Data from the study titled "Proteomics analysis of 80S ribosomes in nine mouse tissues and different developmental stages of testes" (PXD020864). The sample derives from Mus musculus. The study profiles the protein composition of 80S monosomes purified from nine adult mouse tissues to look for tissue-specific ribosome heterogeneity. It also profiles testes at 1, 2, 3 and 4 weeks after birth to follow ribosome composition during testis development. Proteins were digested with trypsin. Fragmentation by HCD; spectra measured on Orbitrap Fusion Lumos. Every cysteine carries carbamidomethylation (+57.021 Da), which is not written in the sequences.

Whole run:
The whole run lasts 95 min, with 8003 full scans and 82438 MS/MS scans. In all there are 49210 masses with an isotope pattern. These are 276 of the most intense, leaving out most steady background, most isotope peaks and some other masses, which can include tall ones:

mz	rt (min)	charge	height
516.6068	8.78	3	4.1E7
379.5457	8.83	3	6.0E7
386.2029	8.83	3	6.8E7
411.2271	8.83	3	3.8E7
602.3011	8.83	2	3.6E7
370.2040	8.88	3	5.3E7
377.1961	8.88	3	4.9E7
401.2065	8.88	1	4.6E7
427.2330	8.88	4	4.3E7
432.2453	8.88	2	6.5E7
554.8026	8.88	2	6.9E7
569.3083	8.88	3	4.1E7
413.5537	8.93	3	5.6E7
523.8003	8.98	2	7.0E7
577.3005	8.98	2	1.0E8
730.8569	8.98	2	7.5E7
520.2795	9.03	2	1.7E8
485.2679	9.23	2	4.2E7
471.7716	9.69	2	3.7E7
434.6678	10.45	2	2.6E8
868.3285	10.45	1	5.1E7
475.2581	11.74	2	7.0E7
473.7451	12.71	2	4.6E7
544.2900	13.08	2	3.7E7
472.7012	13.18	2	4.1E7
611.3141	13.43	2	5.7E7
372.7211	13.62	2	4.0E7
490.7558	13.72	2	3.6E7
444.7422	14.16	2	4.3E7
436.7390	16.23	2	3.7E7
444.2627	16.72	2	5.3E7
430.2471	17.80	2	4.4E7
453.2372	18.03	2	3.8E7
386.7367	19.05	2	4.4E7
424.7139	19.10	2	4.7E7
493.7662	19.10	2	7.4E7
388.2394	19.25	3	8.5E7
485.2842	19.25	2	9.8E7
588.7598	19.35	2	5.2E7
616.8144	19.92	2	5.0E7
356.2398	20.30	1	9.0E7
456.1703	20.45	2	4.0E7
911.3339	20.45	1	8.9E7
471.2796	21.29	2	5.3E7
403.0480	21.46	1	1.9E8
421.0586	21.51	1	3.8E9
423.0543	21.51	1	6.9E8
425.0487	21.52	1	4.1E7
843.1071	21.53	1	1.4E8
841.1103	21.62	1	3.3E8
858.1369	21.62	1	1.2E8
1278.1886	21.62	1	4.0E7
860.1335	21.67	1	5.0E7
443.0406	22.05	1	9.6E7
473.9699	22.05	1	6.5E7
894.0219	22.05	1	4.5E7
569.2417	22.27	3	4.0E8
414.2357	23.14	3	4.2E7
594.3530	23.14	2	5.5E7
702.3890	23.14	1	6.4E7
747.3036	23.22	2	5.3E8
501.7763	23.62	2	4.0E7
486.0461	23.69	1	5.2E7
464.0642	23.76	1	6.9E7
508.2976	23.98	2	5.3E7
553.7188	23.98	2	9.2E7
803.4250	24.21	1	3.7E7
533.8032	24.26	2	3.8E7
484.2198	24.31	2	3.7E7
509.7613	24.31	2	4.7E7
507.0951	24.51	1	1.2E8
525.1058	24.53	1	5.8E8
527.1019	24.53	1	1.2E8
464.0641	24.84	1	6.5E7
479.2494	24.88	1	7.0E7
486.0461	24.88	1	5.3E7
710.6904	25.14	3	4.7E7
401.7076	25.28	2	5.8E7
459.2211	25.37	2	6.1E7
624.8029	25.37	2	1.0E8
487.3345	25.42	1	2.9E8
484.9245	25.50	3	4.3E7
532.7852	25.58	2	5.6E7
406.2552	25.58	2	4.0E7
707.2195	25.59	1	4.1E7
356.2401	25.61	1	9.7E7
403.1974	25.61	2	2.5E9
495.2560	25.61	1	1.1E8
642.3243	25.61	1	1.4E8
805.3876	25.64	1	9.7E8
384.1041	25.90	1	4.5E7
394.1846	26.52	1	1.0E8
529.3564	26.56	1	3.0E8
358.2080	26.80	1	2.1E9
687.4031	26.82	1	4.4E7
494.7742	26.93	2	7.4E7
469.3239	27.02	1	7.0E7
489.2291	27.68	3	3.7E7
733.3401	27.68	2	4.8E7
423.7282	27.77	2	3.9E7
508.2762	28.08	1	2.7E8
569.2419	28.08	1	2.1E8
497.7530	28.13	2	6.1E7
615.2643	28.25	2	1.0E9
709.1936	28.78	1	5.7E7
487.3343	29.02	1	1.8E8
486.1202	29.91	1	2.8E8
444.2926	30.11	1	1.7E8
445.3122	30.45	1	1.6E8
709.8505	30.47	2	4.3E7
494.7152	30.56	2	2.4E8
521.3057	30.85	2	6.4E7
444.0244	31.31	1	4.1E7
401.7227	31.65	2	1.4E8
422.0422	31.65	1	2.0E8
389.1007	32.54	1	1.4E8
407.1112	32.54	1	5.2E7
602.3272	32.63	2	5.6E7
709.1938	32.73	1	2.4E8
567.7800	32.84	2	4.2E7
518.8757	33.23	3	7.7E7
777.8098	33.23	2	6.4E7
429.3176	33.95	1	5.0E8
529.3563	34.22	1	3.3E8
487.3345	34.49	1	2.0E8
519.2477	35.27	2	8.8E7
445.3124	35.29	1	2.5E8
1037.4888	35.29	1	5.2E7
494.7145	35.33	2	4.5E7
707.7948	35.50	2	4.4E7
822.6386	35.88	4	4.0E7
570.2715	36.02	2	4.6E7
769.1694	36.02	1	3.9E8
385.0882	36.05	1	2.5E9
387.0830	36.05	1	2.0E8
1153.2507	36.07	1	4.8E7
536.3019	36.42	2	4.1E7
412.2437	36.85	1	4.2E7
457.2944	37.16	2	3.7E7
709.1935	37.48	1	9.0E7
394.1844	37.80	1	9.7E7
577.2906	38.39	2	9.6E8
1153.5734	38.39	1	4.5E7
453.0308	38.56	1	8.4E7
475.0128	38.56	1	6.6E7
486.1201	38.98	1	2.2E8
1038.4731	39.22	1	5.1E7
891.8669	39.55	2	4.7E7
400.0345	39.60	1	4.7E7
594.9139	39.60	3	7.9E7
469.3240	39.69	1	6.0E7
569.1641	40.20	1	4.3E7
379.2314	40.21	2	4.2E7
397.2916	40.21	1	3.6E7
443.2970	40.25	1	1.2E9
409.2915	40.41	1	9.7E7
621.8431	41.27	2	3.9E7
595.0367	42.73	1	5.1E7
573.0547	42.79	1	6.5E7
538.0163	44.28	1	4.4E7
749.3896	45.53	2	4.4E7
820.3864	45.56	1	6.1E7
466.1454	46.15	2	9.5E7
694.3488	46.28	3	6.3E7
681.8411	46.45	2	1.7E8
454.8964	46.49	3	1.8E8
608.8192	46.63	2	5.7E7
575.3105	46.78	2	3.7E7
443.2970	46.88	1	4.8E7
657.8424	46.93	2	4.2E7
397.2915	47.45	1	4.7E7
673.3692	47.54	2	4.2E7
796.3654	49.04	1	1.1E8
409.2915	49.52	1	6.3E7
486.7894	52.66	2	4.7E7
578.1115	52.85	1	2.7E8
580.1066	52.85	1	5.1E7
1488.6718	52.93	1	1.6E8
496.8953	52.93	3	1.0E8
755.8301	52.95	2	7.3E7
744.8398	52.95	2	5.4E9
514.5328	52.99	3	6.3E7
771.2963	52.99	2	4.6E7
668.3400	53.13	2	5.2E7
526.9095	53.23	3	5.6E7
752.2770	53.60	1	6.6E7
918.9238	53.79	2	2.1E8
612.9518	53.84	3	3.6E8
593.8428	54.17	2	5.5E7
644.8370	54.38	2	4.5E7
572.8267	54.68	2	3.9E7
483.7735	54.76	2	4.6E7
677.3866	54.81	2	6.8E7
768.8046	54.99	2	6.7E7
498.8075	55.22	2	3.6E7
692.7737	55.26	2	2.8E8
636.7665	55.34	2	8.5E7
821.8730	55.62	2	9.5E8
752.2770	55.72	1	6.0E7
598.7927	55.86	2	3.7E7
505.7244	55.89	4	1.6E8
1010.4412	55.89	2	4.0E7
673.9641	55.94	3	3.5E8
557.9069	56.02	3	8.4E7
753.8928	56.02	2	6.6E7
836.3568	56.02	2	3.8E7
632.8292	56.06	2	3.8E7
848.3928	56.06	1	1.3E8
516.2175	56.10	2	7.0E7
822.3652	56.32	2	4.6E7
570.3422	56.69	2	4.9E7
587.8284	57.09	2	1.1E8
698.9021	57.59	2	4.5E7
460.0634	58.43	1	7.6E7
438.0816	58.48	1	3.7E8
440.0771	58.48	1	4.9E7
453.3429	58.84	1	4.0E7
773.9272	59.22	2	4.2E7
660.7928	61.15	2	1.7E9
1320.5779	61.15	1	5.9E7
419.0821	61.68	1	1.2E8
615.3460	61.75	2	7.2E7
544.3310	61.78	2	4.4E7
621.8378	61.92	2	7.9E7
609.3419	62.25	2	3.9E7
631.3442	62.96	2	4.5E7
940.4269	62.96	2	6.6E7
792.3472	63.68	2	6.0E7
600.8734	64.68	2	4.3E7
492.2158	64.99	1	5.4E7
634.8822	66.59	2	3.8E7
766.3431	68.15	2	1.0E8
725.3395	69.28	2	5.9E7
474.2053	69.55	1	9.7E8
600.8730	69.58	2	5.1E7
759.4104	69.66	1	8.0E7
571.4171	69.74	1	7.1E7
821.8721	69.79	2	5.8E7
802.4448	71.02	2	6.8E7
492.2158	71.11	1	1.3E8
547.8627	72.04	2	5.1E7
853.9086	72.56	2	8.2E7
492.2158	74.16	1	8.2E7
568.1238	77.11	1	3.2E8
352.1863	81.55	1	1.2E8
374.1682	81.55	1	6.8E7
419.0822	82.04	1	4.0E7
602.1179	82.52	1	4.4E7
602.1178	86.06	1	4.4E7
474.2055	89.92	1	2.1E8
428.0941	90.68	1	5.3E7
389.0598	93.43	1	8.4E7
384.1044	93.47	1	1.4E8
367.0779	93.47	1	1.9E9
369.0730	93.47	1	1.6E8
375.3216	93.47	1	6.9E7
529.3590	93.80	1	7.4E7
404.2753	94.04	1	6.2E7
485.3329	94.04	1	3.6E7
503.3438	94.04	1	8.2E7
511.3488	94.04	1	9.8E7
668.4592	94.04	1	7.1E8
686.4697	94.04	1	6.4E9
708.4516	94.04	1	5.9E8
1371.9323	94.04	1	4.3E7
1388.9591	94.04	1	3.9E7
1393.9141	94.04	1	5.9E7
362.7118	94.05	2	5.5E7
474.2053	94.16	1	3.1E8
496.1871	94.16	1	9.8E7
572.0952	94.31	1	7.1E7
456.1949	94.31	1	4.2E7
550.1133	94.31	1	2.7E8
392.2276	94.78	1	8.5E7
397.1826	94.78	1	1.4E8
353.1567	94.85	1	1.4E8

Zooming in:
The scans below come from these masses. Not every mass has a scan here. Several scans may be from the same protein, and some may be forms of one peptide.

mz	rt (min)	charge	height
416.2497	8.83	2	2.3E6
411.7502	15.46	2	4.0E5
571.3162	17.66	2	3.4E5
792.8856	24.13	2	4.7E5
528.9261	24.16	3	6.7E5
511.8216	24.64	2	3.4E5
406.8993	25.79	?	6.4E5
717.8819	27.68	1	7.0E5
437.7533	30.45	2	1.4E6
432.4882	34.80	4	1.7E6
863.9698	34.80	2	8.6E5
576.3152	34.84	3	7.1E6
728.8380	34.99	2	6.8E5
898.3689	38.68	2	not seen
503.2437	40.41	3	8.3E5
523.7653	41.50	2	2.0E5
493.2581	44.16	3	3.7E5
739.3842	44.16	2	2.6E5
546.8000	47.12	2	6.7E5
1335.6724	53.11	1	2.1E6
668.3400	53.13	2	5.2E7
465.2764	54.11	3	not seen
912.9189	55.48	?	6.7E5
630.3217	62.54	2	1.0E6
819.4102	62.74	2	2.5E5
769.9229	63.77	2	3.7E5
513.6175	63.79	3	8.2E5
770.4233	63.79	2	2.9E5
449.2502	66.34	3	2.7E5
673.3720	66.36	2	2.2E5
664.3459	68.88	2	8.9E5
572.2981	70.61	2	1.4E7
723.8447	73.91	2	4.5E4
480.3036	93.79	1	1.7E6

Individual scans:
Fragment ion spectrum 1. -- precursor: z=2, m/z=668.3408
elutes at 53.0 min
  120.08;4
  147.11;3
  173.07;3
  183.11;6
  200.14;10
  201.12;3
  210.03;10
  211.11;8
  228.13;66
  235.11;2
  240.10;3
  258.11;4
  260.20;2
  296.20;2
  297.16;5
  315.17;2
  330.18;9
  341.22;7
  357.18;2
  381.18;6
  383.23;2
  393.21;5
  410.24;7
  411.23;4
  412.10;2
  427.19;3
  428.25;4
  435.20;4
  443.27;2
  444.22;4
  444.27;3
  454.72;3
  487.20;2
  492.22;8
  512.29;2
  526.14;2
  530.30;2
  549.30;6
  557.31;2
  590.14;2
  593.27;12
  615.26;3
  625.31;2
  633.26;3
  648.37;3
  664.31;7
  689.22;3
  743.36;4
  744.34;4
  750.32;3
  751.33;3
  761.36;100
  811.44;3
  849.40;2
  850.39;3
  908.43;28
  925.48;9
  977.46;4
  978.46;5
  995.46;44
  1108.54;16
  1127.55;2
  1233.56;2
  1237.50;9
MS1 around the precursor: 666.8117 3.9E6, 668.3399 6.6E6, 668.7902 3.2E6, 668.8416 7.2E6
Shortlist:
* LNISFPATGCQK: secure, 99%
Source protein: Small ribosomal subunit protein eS6 (Rps6, P62754)
Marked peaks: imm. F = 120.08; y1 = 147.11; int. IS-H2O = 183.11; a2 = 200.14; int. IS = 201.12; b2-NH3 = 211.11; b2 = 228.13; int. SF = 235.11; int. NIS-H2O = 297.16; int. NIS = 315.17; b3 = 341.22; y7++ = 381.18; b4-H2O = 410.24; b4-NH3 = 411.23; b4 = 428.25; y3 = 435.20; y8++ = 454.72; int. PATGC = 487.20; y4 = 492.22; b5-H2O = 557.31; y5 = 593.27; int. PATGCQ = 615.26; y6 = 664.31; y7-H2O = 743.36; y7-NH3 = 744.34; y7 = 761.36; y8 = 908.43; y9-H2O = 977.46; y9 = 995.46; y10 = 1108.54

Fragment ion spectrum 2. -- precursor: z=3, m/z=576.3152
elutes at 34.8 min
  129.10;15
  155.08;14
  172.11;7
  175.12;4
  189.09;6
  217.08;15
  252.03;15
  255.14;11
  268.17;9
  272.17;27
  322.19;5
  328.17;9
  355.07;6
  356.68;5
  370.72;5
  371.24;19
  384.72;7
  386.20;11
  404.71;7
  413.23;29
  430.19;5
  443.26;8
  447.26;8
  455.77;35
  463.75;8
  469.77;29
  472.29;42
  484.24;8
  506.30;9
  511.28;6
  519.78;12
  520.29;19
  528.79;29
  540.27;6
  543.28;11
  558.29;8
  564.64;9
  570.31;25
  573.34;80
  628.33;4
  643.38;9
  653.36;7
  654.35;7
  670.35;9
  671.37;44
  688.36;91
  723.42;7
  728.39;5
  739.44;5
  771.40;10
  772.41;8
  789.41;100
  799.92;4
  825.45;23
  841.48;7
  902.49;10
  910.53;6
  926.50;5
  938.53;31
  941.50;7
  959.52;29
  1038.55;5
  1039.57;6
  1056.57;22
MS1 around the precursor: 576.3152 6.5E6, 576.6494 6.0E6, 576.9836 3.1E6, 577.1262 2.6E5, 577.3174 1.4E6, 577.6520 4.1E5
Shortlist:
* KGEKDIPGLTDTTVPR: secure, 99%
Source protein: Small ribosomal subunit protein eS6 (Rps6, P62754)
Marked peaks: int. PG = 155.08; y1 = 175.12; int. TD-CO = 189.09; int. TD = 217.08; y2-NH3 = 255.14; int. IPG = 268.17; y2 = 272.17; y3 = 371.24; b7++ = 384.72; y7-H2O++ = 386.20; b8-NH3++ = 404.71; b8++ = 413.23; int. GEKD = 430.19; b4 = 443.26; b9++ = 469.77; y4 = 472.29; int. PGLTD = 484.24; b10-H2O++ = 511.28; y10-H2O++ = 519.78; b10++ = 520.29; y10++ = 528.79; b5-H2O = 540.27; b5 = 558.29; prec-H2O+++ = 570.31; y5 = 573.34; b12++ = 628.33; a6 = 643.38; b6-H2O = 653.36; b6-NH3 = 654.35; y6-H2O = 670.35; b6 = 671.37; y6 = 688.36; b14++ = 728.39; y7 = 789.41; y15++ = 799.92; b8 = 825.45; y8 = 902.49; a9 = 910.53; b9 = 938.53; y9-H2O = 941.50; y9 = 959.52; y10-H2O = 1038.55; b10 = 1039.57; y10 = 1056.57

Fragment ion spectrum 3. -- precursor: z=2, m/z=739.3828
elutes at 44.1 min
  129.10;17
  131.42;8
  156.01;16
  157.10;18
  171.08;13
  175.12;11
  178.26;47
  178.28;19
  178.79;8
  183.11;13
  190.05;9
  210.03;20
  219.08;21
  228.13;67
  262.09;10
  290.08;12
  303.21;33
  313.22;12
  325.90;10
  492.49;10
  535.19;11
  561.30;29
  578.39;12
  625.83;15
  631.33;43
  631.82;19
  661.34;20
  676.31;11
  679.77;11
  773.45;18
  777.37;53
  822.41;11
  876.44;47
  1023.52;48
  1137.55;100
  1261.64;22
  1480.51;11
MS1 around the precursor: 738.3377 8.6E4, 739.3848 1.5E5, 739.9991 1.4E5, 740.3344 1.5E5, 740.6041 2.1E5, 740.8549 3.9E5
Shortlist:
* GVAINFVTEEDKR: secure, 99%
Source protein: Eukaryotic initiation factor 4A-II (Eif4a2, P10630)
Marked peaks: a2 = 129.10; b2 = 157.10; y1 = 175.12; b3 = 228.13; y2 = 303.21; y10++ = 625.83; y11++ = 661.34; y6 = 777.37; y7 = 876.44; y8 = 1023.52; y9 = 1137.55

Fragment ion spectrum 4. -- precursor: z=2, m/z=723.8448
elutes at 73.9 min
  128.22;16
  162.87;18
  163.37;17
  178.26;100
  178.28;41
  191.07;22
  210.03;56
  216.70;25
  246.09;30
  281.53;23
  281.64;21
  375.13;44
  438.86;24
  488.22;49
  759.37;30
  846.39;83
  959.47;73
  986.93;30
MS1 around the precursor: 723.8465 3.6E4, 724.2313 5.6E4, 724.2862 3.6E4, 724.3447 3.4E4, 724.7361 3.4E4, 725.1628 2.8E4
Shortlist:
* [+43.0058]-AMELLSACQGPAR: uncertain, 40%
Source protein: Glycylpeptide N-tetradecanoyltransferase 2 (Nmt2, O70311), if the peptide is right
Marked peaks: b2 = 246.09; b3 = 375.13; b4 = 488.22; b7 = 759.37; y8 = 846.39; y9 = 959.47

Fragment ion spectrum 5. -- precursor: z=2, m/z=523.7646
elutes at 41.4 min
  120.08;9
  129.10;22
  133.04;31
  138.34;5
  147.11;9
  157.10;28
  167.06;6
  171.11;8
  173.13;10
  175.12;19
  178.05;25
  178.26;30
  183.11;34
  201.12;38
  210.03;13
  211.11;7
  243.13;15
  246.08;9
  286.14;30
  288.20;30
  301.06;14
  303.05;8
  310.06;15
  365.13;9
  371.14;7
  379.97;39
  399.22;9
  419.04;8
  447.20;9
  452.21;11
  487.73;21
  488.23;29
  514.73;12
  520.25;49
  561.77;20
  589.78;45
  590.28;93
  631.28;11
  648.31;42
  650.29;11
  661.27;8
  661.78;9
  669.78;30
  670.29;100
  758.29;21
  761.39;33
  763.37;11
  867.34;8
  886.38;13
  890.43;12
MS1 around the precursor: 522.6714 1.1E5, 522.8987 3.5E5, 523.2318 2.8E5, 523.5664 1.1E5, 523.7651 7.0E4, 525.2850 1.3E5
Shortlist:
* [+43.0058]-LELQGSNSR: probable, 90%
Source protein: Nucleolin (Ncl, P09405)
Marked peaks: a1 = 129.10; b1 = 157.10; y1 = 175.12; b2 = 286.14; b3 = 399.22; y5 = 520.25; y6-NH3 = 631.28; y6 = 648.31; y7 = 761.39; y8 = 890.43

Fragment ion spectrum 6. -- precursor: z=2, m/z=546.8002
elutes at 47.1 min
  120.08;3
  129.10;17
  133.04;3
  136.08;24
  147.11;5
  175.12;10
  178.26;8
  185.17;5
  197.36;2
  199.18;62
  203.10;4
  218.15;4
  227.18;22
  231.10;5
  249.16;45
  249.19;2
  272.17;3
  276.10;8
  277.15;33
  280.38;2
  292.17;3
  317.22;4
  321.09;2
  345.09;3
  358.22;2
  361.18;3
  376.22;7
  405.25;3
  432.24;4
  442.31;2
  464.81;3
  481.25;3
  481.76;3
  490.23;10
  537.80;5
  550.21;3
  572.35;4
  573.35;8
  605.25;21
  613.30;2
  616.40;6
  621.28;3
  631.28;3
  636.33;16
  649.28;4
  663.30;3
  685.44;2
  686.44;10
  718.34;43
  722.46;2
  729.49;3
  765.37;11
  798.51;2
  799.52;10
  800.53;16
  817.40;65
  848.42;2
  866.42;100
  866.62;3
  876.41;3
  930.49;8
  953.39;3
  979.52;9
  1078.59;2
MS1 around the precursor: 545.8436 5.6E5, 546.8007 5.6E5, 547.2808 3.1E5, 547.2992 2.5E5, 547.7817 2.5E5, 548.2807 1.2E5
Shortlist:
* IITEGFDVAK: secure, 99%
Source protein: T-complex protein 1 subunit zeta-2 (Cct6b, Q61390)
Marked peaks: imm. F = 120.08; y1-H2O = 129.10; y1 = 147.11; a2 = 199.18; y2 = 218.15; b2 = 227.18; y3 = 317.22; y4 = 432.24; y9-H2O++ = 481.25; prec-H2O++ = 537.80; y6 = 636.33; y7 = 765.37; y8 = 866.42; y9 = 979.52

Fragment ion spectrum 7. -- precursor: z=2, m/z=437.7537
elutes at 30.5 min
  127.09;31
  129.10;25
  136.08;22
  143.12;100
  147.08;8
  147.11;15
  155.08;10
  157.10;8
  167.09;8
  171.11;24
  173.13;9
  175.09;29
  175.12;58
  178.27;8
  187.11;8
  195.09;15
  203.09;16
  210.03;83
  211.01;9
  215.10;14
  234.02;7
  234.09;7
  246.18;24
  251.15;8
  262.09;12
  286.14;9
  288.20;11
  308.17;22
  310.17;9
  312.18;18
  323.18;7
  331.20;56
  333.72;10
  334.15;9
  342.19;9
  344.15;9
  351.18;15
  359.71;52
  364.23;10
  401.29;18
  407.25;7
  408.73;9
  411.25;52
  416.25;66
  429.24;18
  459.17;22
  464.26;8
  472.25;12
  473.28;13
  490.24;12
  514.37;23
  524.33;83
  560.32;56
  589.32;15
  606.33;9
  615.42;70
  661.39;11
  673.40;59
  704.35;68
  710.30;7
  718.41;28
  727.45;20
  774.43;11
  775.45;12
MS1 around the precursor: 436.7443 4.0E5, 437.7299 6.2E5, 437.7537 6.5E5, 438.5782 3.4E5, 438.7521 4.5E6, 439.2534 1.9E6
Shortlist:
* [+43.0058]-LGHLVHR: probable, 85%
Source protein: Large ribosomal subunit protein eL8 (Rpl7a, P12970)
Marked peaks: a1 = 129.10; b1 = 157.10; y1 = 175.12; int. GHL = 308.17; y2 = 312.18; a3 = 323.18; y5++ = 331.20; b3 = 351.18; y6++ = 359.71; y3 = 411.25; prec-NH3++ = 429.24; b4 = 464.26; y4 = 524.33; y5 = 661.39; y6 = 718.41

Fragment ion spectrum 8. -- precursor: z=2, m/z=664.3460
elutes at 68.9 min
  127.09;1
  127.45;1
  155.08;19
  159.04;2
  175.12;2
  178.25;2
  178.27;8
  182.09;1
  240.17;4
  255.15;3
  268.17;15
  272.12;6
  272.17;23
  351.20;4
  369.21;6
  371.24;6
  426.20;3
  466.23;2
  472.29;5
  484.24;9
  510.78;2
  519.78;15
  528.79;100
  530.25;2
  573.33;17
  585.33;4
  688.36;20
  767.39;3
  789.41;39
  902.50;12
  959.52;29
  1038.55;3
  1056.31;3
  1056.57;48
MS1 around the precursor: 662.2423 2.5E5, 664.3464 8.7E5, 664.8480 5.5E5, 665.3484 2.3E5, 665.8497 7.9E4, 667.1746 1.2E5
Compared with scan 2, this peptide measures about 399.25 Da lighter. The peaks in common include that scan's y4, y5, y6, y7, y8, y9, y10 and y10++. Moved by the same mass: scan 2's b5 to 159.04 (b1 here), b6 to 272.12 (b2 here), b8 to 426.20 (b4 here).
Shortlist:
* [+43.0058]-DIPGLTDTTVPR: probable, 85%
Source protein: Small ribosomal subunit protein eS6 (Rps6, P62754)
Marked peaks: int. PG-CO = 127.09; int. PG = 155.08; b1 = 159.04; y1 = 175.12; y2-NH3 = 255.15; int. IPG = 268.17; b2 = 272.12; y2 = 272.17; int. PGLT = 369.21; y3 = 371.24; b4 = 426.20; y4 = 472.29; int. PGLTD = 484.24; y10-H2O++ = 519.78; y10++ = 528.79; y5 = 573.33; y11++ = 585.33; y6 = 688.36; y7 = 789.41; y8 = 902.50; y9 = 959.52; y10-H2O = 1038.55; y10 = 1056.57

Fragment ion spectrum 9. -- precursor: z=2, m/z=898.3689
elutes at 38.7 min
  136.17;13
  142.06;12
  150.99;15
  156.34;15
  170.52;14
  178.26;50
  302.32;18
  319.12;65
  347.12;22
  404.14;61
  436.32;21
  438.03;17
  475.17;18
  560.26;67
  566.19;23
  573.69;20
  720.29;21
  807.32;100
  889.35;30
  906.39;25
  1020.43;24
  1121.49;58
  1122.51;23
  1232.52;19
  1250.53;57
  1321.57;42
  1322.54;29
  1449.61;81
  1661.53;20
Shortlist:
* CWGAAETNVSCPQCR: secure, 99%
Source protein: Zinc finger protein RFP (Trim27, Q62158)
Marked peaks: a2 = 319.12; b2 = 347.12; b3 = 404.14; b4 = 475.17; y4 = 560.26; y5 = 720.29; y6 = 807.32; prec-H2O++ = 889.35; y7 = 906.39; y8 = 1020.43; y9 = 1121.49; y10-H2O = 1232.52; y10 = 1250.53; y11 = 1321.57; y13 = 1449.61

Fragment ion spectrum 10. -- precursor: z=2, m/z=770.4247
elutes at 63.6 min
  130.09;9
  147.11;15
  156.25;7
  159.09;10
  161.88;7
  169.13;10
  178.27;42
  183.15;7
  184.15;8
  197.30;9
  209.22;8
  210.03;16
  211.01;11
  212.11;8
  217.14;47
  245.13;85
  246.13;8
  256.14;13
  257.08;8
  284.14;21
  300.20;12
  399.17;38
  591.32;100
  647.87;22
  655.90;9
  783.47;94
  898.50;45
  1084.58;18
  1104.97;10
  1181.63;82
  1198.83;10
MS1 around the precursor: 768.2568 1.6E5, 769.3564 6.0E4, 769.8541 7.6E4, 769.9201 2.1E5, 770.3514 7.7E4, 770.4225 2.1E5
Shortlist:
* IMLPWDPSGKIGPK as its M+1 isotope: probable, 90%
Source protein: Small ribosomal subunit protein uS3 (Rps3, P62908)
Marked peaks: y1-NH3 = 130.09; y1 = 147.11; imm. W = 159.09; a2 = 217.14; b2 = 245.13; int. PW-CO = 256.14; int. PW = 284.14; int. PWD = 399.17; y11++ = 591.32; y12++ = 647.87; y8 = 783.47; y9 = 898.50; y10 = 1084.58; y11 = 1181.63

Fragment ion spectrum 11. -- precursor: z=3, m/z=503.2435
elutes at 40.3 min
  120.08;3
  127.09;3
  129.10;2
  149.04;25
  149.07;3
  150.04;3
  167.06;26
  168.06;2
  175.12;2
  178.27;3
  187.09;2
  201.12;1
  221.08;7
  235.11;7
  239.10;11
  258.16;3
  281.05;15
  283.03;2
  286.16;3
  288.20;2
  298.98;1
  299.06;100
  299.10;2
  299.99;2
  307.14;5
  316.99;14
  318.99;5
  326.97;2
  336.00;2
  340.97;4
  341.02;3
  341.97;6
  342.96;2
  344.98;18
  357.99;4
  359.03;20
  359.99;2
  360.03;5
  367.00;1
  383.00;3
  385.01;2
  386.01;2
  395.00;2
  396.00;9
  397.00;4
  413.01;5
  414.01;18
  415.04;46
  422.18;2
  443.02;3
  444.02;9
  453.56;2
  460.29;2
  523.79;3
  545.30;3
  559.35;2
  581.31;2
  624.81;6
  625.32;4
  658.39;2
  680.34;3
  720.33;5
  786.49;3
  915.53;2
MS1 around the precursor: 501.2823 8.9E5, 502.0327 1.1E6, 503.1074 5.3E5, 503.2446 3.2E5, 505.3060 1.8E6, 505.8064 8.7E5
Shortlist:
* MQSDMEKIQELR: probable, 90%
Source protein: Zinc finger protein RFP (Trim27, Q62158)
Marked peaks: y1 = 175.12; y2 = 288.20; y8++ = 523.79; y4 = 545.30; y9++ = 581.31; y10++ = 624.81; y5 = 658.39; y11-NH3++ = 680.34; y6 = 786.49; y7 = 915.53

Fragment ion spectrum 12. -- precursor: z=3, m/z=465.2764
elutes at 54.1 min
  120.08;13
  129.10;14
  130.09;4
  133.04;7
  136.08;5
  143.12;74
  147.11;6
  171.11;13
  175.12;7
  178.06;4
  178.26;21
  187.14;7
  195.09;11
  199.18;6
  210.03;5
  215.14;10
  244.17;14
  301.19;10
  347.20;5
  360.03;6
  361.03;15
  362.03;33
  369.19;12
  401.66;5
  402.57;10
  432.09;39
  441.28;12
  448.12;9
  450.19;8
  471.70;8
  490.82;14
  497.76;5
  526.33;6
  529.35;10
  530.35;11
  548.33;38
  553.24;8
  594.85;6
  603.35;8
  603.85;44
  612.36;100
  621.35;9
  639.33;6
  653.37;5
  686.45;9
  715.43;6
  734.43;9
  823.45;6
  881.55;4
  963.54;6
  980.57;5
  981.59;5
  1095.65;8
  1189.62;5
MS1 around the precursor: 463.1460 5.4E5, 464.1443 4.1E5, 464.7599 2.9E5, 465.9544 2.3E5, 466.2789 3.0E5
Shortlist:
* GLQDVLRPTLGPK: secure, 99%
Source protein: T-complex protein 1 subunit zeta-2 (Cct6b, Q61390)
Marked peaks: y1-H2O = 129.10; y1-NH3 = 130.09; a2 = 143.12; y1 = 147.11; b2 = 171.11; int. TL-CO = 187.14; int. TL = 215.14; y2 = 244.17; y3 = 301.19; y8++ = 441.28; y9++ = 490.82; y10++ = 548.33; y11-H2O++ = 603.35; y11-NH3++ = 603.85; y8 = 881.55; b9-NH3 = 963.54; b9 = 980.57; y10 = 1095.65

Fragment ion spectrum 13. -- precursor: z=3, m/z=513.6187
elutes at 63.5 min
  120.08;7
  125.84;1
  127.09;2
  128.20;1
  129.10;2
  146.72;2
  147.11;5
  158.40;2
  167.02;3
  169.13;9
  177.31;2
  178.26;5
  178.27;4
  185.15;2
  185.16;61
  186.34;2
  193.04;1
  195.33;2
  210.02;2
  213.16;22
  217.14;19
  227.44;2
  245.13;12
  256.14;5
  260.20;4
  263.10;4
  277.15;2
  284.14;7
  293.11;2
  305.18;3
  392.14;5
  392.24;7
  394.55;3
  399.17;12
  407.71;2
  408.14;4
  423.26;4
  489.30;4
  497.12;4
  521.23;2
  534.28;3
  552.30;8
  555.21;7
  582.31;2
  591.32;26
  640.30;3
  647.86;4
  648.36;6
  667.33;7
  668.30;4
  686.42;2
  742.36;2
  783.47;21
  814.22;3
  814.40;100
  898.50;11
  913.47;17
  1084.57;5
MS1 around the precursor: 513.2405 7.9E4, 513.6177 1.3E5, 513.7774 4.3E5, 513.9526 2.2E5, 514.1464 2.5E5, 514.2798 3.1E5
Shortlist:
* IMLPWDPSGKIGPK: secure, 99%
Source protein: Small ribosomal subunit protein uS3 (Rps3, P62908)
Marked peaks: y1-H2O = 129.10; y1 = 147.11; a2 = 217.14; b2 = 245.13; y8++ = 392.24; y11+++ = 394.55; int. PWD = 399.17; y10-NH3++ = 534.28; y11-H2O++ = 582.31; y11++ = 591.32; y12++ = 647.86; y12++ 13C = 648.36; y7 = 686.42; y8 = 783.47; y9 = 898.50; y10 = 1084.57

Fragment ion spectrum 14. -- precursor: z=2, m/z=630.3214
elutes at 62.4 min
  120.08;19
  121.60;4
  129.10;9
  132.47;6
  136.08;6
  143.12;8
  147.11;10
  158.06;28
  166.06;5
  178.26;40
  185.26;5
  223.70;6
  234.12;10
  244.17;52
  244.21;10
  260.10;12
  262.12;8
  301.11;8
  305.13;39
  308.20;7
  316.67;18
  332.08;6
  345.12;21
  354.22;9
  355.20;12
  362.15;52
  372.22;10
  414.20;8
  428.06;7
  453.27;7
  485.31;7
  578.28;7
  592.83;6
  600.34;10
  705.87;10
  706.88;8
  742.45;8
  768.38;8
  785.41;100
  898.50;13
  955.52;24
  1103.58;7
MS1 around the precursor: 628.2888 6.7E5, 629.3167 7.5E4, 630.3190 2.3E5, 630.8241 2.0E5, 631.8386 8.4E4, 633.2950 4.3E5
Shortlist:
* [+43.0058]-NFGIGQDIQPK: probable, 90%
Source protein: Large ribosomal subunit protein eL8 (Rpl7a, P12970)
Marked peaks: imm. F = 120.08; y1-H2O = 129.10; y1 = 147.11; b1 = 158.06; y2 = 244.17; int. GQD = 301.11; b2 = 305.13; b3-NH3 = 345.12; y3-H2O = 354.22; y3-NH3 = 355.20; b3 = 362.15; y3 = 372.22; int. IGQD = 414.20; y4 = 485.31; y5 = 600.34; y7-NH3 = 768.38; y7 = 785.41; y8 = 898.50; y9 = 955.52

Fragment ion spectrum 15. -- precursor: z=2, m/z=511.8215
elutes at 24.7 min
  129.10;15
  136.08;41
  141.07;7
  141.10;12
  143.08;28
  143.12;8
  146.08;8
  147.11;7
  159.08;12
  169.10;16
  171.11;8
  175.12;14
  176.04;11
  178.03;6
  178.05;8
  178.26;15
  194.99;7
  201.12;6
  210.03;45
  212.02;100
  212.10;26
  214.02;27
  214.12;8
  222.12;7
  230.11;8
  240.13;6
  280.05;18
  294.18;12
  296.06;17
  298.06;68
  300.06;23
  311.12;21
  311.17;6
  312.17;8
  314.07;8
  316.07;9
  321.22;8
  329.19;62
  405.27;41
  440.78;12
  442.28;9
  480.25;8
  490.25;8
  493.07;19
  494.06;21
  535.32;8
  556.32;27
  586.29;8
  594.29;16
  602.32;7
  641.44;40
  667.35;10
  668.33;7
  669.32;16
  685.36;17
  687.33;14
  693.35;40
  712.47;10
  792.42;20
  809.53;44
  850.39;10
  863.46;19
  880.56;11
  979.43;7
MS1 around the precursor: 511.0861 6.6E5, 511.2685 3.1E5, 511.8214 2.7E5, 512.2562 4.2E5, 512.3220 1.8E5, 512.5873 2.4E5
Shortlist:
* [+43.0058]-VAPAPAVVKK: probable, 85%
Source protein: Large ribosomal subunit protein eL8 (Rpl7a, P12970)
Marked peaks: y1-H2O = 129.10; b1 = 143.08; y1 = 147.11; b2 = 214.12; b3 = 311.17; y6++ = 321.22; y8++ = 405.27; y9++ = 440.78; y6 = 641.44; y7 = 712.47; y8 = 809.53; y9 = 880.56

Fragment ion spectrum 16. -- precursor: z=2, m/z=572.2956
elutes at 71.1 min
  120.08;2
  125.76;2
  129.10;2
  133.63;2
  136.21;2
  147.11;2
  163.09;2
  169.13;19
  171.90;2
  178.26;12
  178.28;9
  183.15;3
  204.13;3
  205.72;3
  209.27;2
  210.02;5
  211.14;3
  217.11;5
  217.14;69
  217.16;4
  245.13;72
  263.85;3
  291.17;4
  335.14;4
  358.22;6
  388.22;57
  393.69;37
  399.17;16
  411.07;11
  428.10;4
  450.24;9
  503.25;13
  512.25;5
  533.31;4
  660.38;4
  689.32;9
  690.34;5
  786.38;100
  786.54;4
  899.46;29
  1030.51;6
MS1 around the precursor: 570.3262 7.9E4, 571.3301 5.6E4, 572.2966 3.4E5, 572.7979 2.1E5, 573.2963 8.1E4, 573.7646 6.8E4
Relative to scan 13, this peptide measures about 395.26 Da lighter. Recurring here: scan 13's b2 and y1. Shifted by that mass, divided by the ion's charge: that scan's y7 to 291.17 (y3 here), y8 to 388.22 (y4 here), y9 to 503.25 (y5 here), y10 to 689.32 (y6 here), y11++ to 393.69 (y7++ here).
Shortlist:
* IMLPWDPSGK: secure, 99%
Source protein: Small ribosomal subunit protein uS3 (Rps3, P62908)
Marked peaks: y1-H2O = 129.10; y1 = 147.11; int. LP-CO = 183.15; y2 = 204.13; int. LP = 211.14; a2 = 217.14; b2 = 245.13; y3 = 291.17; b3 = 358.22; y4 = 388.22; y7++ = 393.69; int. PWD = 399.17; y8++ = 450.24; y5 = 503.25; int. LPWD = 512.25; y6 = 689.32; y7 = 786.38; y8 = 899.46; y9 = 1030.51

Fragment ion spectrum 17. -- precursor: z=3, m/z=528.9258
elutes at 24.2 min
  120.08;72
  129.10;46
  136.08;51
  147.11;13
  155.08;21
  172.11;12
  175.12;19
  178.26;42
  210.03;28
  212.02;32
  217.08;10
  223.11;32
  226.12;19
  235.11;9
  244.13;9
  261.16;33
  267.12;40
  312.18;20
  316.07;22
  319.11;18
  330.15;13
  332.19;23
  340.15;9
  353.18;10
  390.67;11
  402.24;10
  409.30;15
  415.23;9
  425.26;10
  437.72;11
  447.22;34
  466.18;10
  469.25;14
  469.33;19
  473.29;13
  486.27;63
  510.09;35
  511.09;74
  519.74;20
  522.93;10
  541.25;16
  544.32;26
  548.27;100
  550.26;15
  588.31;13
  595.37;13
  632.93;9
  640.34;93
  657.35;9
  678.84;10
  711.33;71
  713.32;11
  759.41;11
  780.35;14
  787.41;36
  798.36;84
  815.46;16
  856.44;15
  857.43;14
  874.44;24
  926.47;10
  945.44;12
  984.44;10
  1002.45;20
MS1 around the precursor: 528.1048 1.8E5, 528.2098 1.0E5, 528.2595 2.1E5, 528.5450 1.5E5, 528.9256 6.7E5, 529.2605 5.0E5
Shortlist:
* KTGQAPGFSYTDANK: secure, 99%
Source protein: Cytochrome c, testis-specific (Cyct, P00015)
Marked peaks: imm. F = 120.08; y1-H2O = 129.10; imm. Y = 136.08; y1 = 147.11; int. PG = 155.08; int. TD = 217.08; int. APG = 226.12; int. FS = 235.11; y2-NH3 = 244.13; y2 = 261.16; y3 = 332.19; y7-H2O++ = 390.67; b4 = 415.23; b9++ = 437.72; y4 = 447.22; b5-NH3 = 469.25; b5 = 486.27; prec-H2O+++ = 522.93; y10-H2O++ = 541.25; y5 = 548.27; y10++ = 550.26; b7 = 640.34; y6 = 711.33; a8 = 759.41; y7-H2O = 780.35; b8 = 787.41; y7 = 798.36; b9-H2O = 856.44; b9-NH3 = 857.43; b9 = 874.44; y8 = 945.44; y9-H2O = 984.44; y9 = 1002.45

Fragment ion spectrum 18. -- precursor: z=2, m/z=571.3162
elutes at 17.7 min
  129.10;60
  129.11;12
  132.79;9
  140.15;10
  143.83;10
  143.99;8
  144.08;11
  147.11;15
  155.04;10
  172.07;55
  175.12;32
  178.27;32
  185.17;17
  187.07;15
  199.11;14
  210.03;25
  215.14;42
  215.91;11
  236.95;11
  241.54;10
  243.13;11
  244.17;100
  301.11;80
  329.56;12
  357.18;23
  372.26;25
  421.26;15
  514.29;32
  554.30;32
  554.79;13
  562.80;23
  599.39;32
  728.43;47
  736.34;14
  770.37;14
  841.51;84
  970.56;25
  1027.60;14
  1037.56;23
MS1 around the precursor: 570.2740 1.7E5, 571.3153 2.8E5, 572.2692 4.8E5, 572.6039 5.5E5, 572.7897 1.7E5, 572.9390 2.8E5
Shortlist:
* NGELENIKPK: secure, 99%
Source protein: Platelet-activating factor acetylhydrolase IB subunit alpha2 (Pafah1b2, Q61206)
Marked peaks: y1-H2O = 129.10; a2 = 144.08; y1 = 147.11; b2-NH3 = 155.04; b2 = 172.07; int. GE = 187.07; int. EL-CO = 215.14; int. EL = 243.13; y2 = 244.17; b3 = 301.11; int. LEN = 357.18; y3 = 372.26; y7++ = 421.26; y9++ = 514.29; prec-NH3++ = 562.80; y5 = 599.39; y6 = 728.43; b7 = 770.37; y7 = 841.51; y8 = 970.56

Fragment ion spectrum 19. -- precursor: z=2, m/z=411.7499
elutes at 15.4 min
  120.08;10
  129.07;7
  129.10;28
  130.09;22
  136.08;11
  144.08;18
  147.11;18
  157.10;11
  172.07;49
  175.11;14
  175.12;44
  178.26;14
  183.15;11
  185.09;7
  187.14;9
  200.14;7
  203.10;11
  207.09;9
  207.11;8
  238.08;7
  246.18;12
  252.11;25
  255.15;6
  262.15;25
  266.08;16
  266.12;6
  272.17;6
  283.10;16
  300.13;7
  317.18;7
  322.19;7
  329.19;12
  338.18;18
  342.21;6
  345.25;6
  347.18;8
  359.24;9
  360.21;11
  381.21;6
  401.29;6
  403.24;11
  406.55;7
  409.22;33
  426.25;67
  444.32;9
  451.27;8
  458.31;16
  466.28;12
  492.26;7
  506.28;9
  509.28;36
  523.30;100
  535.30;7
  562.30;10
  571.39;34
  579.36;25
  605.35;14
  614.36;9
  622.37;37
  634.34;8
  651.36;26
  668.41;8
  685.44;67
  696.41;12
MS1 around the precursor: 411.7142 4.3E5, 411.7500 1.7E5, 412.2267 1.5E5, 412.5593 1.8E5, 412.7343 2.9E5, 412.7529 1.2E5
Shortlist:
* HNIVALR: secure, 99%
Source protein: T-complex protein 1 subunit zeta-2 (Cct6b, Q61390)
Marked peaks: y1 = 175.12; b2 = 252.11; y3-NH3 = 342.21; b3-H2O = 347.18; y3 = 359.24; prec-NH3++ = 403.24; y4 = 458.31; b5 = 535.30; y5 = 571.39; y6-NH3 = 668.41; y6 = 685.44

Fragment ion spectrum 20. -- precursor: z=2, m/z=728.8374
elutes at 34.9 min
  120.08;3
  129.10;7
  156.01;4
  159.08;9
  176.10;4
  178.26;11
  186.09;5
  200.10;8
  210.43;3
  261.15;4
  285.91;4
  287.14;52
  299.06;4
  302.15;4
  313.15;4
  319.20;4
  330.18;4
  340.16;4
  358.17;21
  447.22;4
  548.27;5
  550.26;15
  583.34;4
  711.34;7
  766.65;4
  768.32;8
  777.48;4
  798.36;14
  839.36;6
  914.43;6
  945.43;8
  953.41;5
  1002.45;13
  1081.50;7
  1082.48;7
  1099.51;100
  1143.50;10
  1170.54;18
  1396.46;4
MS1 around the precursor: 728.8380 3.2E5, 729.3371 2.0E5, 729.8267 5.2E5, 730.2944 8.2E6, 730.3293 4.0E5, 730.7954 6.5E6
Compared with scan 17, the neutral mass is about 128.10 Da lighter. Recurring here: scan 17's y2, y4, y5, y7, y8, y9 and y10++. Moved by the same mass: that scan's b4 to 287.14 (b3 here), b5 to 358.17 (b4 here).
Shortlist:
* TGQAPGFSYTDANK: secure, 99%
Source protein: Cytochrome c, testis-specific (Cyct, P00015)
Marked peaks: imm. F = 120.08; y1-H2O = 129.10; b2 = 159.08; int. GQ = 186.09; int. QA = 200.10; y2 = 261.15; b3 = 287.14; int. PGF = 302.15; a4 = 330.18; b4-H2O = 340.16; b4 = 358.17; y4 = 447.22; y5 = 548.27; y10++ = 550.26; y7 = 798.36; y8 = 945.43; y9 = 1002.45; y10-H2O = 1081.50; y10-NH3 = 1082.48; y10 = 1099.51; y11 = 1170.54

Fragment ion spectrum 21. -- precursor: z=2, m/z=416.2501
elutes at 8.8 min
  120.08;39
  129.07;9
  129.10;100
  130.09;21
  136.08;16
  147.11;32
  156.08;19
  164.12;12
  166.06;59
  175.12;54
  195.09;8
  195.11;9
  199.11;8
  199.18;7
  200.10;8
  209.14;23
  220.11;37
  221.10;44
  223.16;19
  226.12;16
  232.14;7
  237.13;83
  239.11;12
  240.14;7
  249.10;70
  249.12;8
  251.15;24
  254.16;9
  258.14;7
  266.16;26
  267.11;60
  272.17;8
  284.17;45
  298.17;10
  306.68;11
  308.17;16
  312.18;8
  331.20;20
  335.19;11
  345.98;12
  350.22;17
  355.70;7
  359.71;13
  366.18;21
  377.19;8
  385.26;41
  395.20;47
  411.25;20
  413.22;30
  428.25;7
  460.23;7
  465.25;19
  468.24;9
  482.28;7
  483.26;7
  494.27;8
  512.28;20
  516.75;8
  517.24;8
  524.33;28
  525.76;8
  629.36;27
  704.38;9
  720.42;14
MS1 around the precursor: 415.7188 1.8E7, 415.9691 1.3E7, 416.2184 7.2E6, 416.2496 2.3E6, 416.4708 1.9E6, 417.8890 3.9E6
Against scan 7, the neutral mass is about 43.01 Da lighter. Shared peaks include that scan's y1, y2, y3, y4, y5++ and y6++. Moved by the same mass: that scan's b3 to 308.17.
Shortlist:
* LGHLVHR: probable, 90%
Source protein: Large ribosomal subunit protein eL8 (Rpl7a, P12970)
Marked peaks: y1 = 175.12; y4-NH3++ = 254.16; b3 = 308.17; y2 = 312.18; y5++ = 331.20; y6++ = 359.71; y3 = 411.25; y4 = 524.33
Apparently also in the isolation window: VHLDKAQQNNVEHK/4 at m/z 415.72, with y1 = 147.11; b2 = 237.13; y2 = 284.17; b3 = 350.22; y3 = 413.22; b4 = 465.25; y4 = 512.28

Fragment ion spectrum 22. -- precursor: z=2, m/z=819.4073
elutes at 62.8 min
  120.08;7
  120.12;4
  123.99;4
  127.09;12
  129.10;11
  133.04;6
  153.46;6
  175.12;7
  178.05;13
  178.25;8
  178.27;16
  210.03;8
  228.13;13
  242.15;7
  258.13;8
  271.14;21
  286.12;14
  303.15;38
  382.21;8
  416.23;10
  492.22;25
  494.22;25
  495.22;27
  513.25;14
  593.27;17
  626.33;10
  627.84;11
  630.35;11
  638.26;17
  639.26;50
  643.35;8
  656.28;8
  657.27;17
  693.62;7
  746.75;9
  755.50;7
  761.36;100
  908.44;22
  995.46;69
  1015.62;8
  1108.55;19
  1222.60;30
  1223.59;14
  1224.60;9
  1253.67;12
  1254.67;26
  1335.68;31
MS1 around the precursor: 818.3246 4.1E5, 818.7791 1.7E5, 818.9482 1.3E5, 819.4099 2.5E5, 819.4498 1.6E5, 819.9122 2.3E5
Relative to scan 1, the neutral mass is about 302.13 Da heavier. Shared peaks include scan 1's y4, y5, y7, y8, y9 and y10. Shifted by that mass: scan 1's b3 to 643.35 (b5 here).
Shortlist:
* MK[+43.0058]LNISFPATGCQK: probable, 90%
Source protein: Small ribosomal subunit protein eS6 (Rps6, P62754)
Marked peaks: imm. F = 120.08; y1-H2O = 129.10; imm. C(cam) = 133.04; int. LN = 228.13; b2-NH3 = 286.12; b2 = 303.15; b3 = 416.23; y4 = 492.22; b4-NH3 = 513.25; y5 = 593.27; b5-NH3 = 626.33; b5 = 643.35; y7 = 761.36; y8 = 908.44; y9 = 995.46; y10 = 1108.55; y11 = 1222.60; y12 = 1335.68

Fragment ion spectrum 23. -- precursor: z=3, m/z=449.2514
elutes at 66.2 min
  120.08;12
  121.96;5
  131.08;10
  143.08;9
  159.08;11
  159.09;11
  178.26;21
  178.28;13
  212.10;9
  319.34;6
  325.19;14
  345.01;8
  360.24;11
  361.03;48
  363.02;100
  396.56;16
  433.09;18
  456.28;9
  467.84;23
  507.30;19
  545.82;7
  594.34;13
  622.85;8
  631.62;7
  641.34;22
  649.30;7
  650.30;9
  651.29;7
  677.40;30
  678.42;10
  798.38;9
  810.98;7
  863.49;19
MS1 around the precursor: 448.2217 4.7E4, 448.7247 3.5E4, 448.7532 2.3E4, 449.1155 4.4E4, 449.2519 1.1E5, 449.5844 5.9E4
Shortlist:
* TGPNLWGLFGRK: secure, 99%
Source protein: Cytochrome c, testis-specific (Cyct, P00015)
Marked peaks: imm. F = 120.08; a2 = 131.08; b2 = 159.08; imm. W = 159.09; int. PNL = 325.19; y3 = 360.24; y10+++ = 396.56; y4 = 507.30; y9++ = 545.82; y10++ = 594.34; y11++ = 622.85; y6 = 677.40; y7 = 863.49

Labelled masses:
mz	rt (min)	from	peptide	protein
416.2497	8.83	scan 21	LGHLVHR	Rpl7a
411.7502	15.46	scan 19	HNIVALR	Cct6b
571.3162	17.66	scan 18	NGELENIKPK	Pafah1b2
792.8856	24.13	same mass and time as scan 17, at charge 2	KTGQAPGFSYTDANK	Cyct
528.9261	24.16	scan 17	KTGQAPGFSYTDANK	Cyct
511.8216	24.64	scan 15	[+43.0058]-VAPAPAVVKK	Rpl7a
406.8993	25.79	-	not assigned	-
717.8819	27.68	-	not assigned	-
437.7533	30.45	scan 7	[+43.0058]-LGHLVHR	Rpl7a
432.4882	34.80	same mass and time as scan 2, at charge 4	KGEKDIPGLTDTTVPR	Rps6
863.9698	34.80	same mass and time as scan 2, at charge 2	KGEKDIPGLTDTTVPR	Rps6
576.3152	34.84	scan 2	KGEKDIPGLTDTTVPR	Rps6
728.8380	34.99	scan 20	TGQAPGFSYTDANK	Cyct
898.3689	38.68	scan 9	CWGAAETNVSCPQCR	Trim27
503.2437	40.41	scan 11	MQSDMEKIQELR	Trim27
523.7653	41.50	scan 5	[+43.0058]-LELQGSNSR	Ncl
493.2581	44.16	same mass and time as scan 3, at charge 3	GVAINFVTEEDKR	Eif4a2
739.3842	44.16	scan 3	GVAINFVTEEDKR	Eif4a2
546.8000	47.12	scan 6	IITEGFDVAK	Cct6b
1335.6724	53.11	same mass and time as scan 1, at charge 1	LNISFPATGCQK	Rps6
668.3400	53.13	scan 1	LNISFPATGCQK	Rps6
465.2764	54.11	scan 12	GLQDVLRPTLGPK	Cct6b
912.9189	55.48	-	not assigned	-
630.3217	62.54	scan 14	[+43.0058]-NFGIGQDIQPK	Rpl7a
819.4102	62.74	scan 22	MK[+43.0058]LNISFPATGCQK	Rps6
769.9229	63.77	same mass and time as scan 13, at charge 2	IMLPWDPSGKIGPK	Rps3
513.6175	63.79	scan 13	IMLPWDPSGKIGPK	Rps3
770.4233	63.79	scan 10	IMLPWDPSGKIGPK as its M+1 isotope	Rps3
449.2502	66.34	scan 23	TGPNLWGLFGRK	Cyct
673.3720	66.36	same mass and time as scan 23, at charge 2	TGPNLWGLFGRK	Cyct
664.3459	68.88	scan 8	[+43.0058]-DIPGLTDTTVPR	Rps6
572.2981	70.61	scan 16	IMLPWDPSGK	Rps3
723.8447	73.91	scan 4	[+43.0058]-AMELLSACQGPAR (only a guess)	Nmt2, if the peptide is right
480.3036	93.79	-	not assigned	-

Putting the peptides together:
- Scans 1, 2, 8 and 22: 4 peptides of Small ribosomal subunit protein eS6 (Rps6, P62754). These scans cover residues 1-14 and 116-131 of its 249 residues.
- Scans 6, 12 and 19: 3 peptides of T-complex protein 1 subunit zeta-2 (Cct6b, Q61390). These scans cover residues 29-41, 118-127 and 308-314 of its 531 residues.
- Scans 7, 14, 15 and 21: 3 peptides of Large ribosomal subunit protein eL8 (Rpl7a, P12970). These scans cover residues 12-21, 38-48 and 190-196 of its 266 residues.
- Scans 9 and 11: 2 peptides of Zinc finger protein RFP (Trim27, Q62158). These scans cover residues 43-57 and 298-309 of its 513 residues.
- Scans 10, 13 and 16: 2 peptides of Small ribosomal subunit protein uS3 (Rps3, P62908). These scans cover residues 188-201 of its 243 residues.
- Scans 17, 20 and 23: 3 peptides of Cytochrome c, testis-specific (Cyct, P00015). These scans cover residues 29-54 of its 105 residues.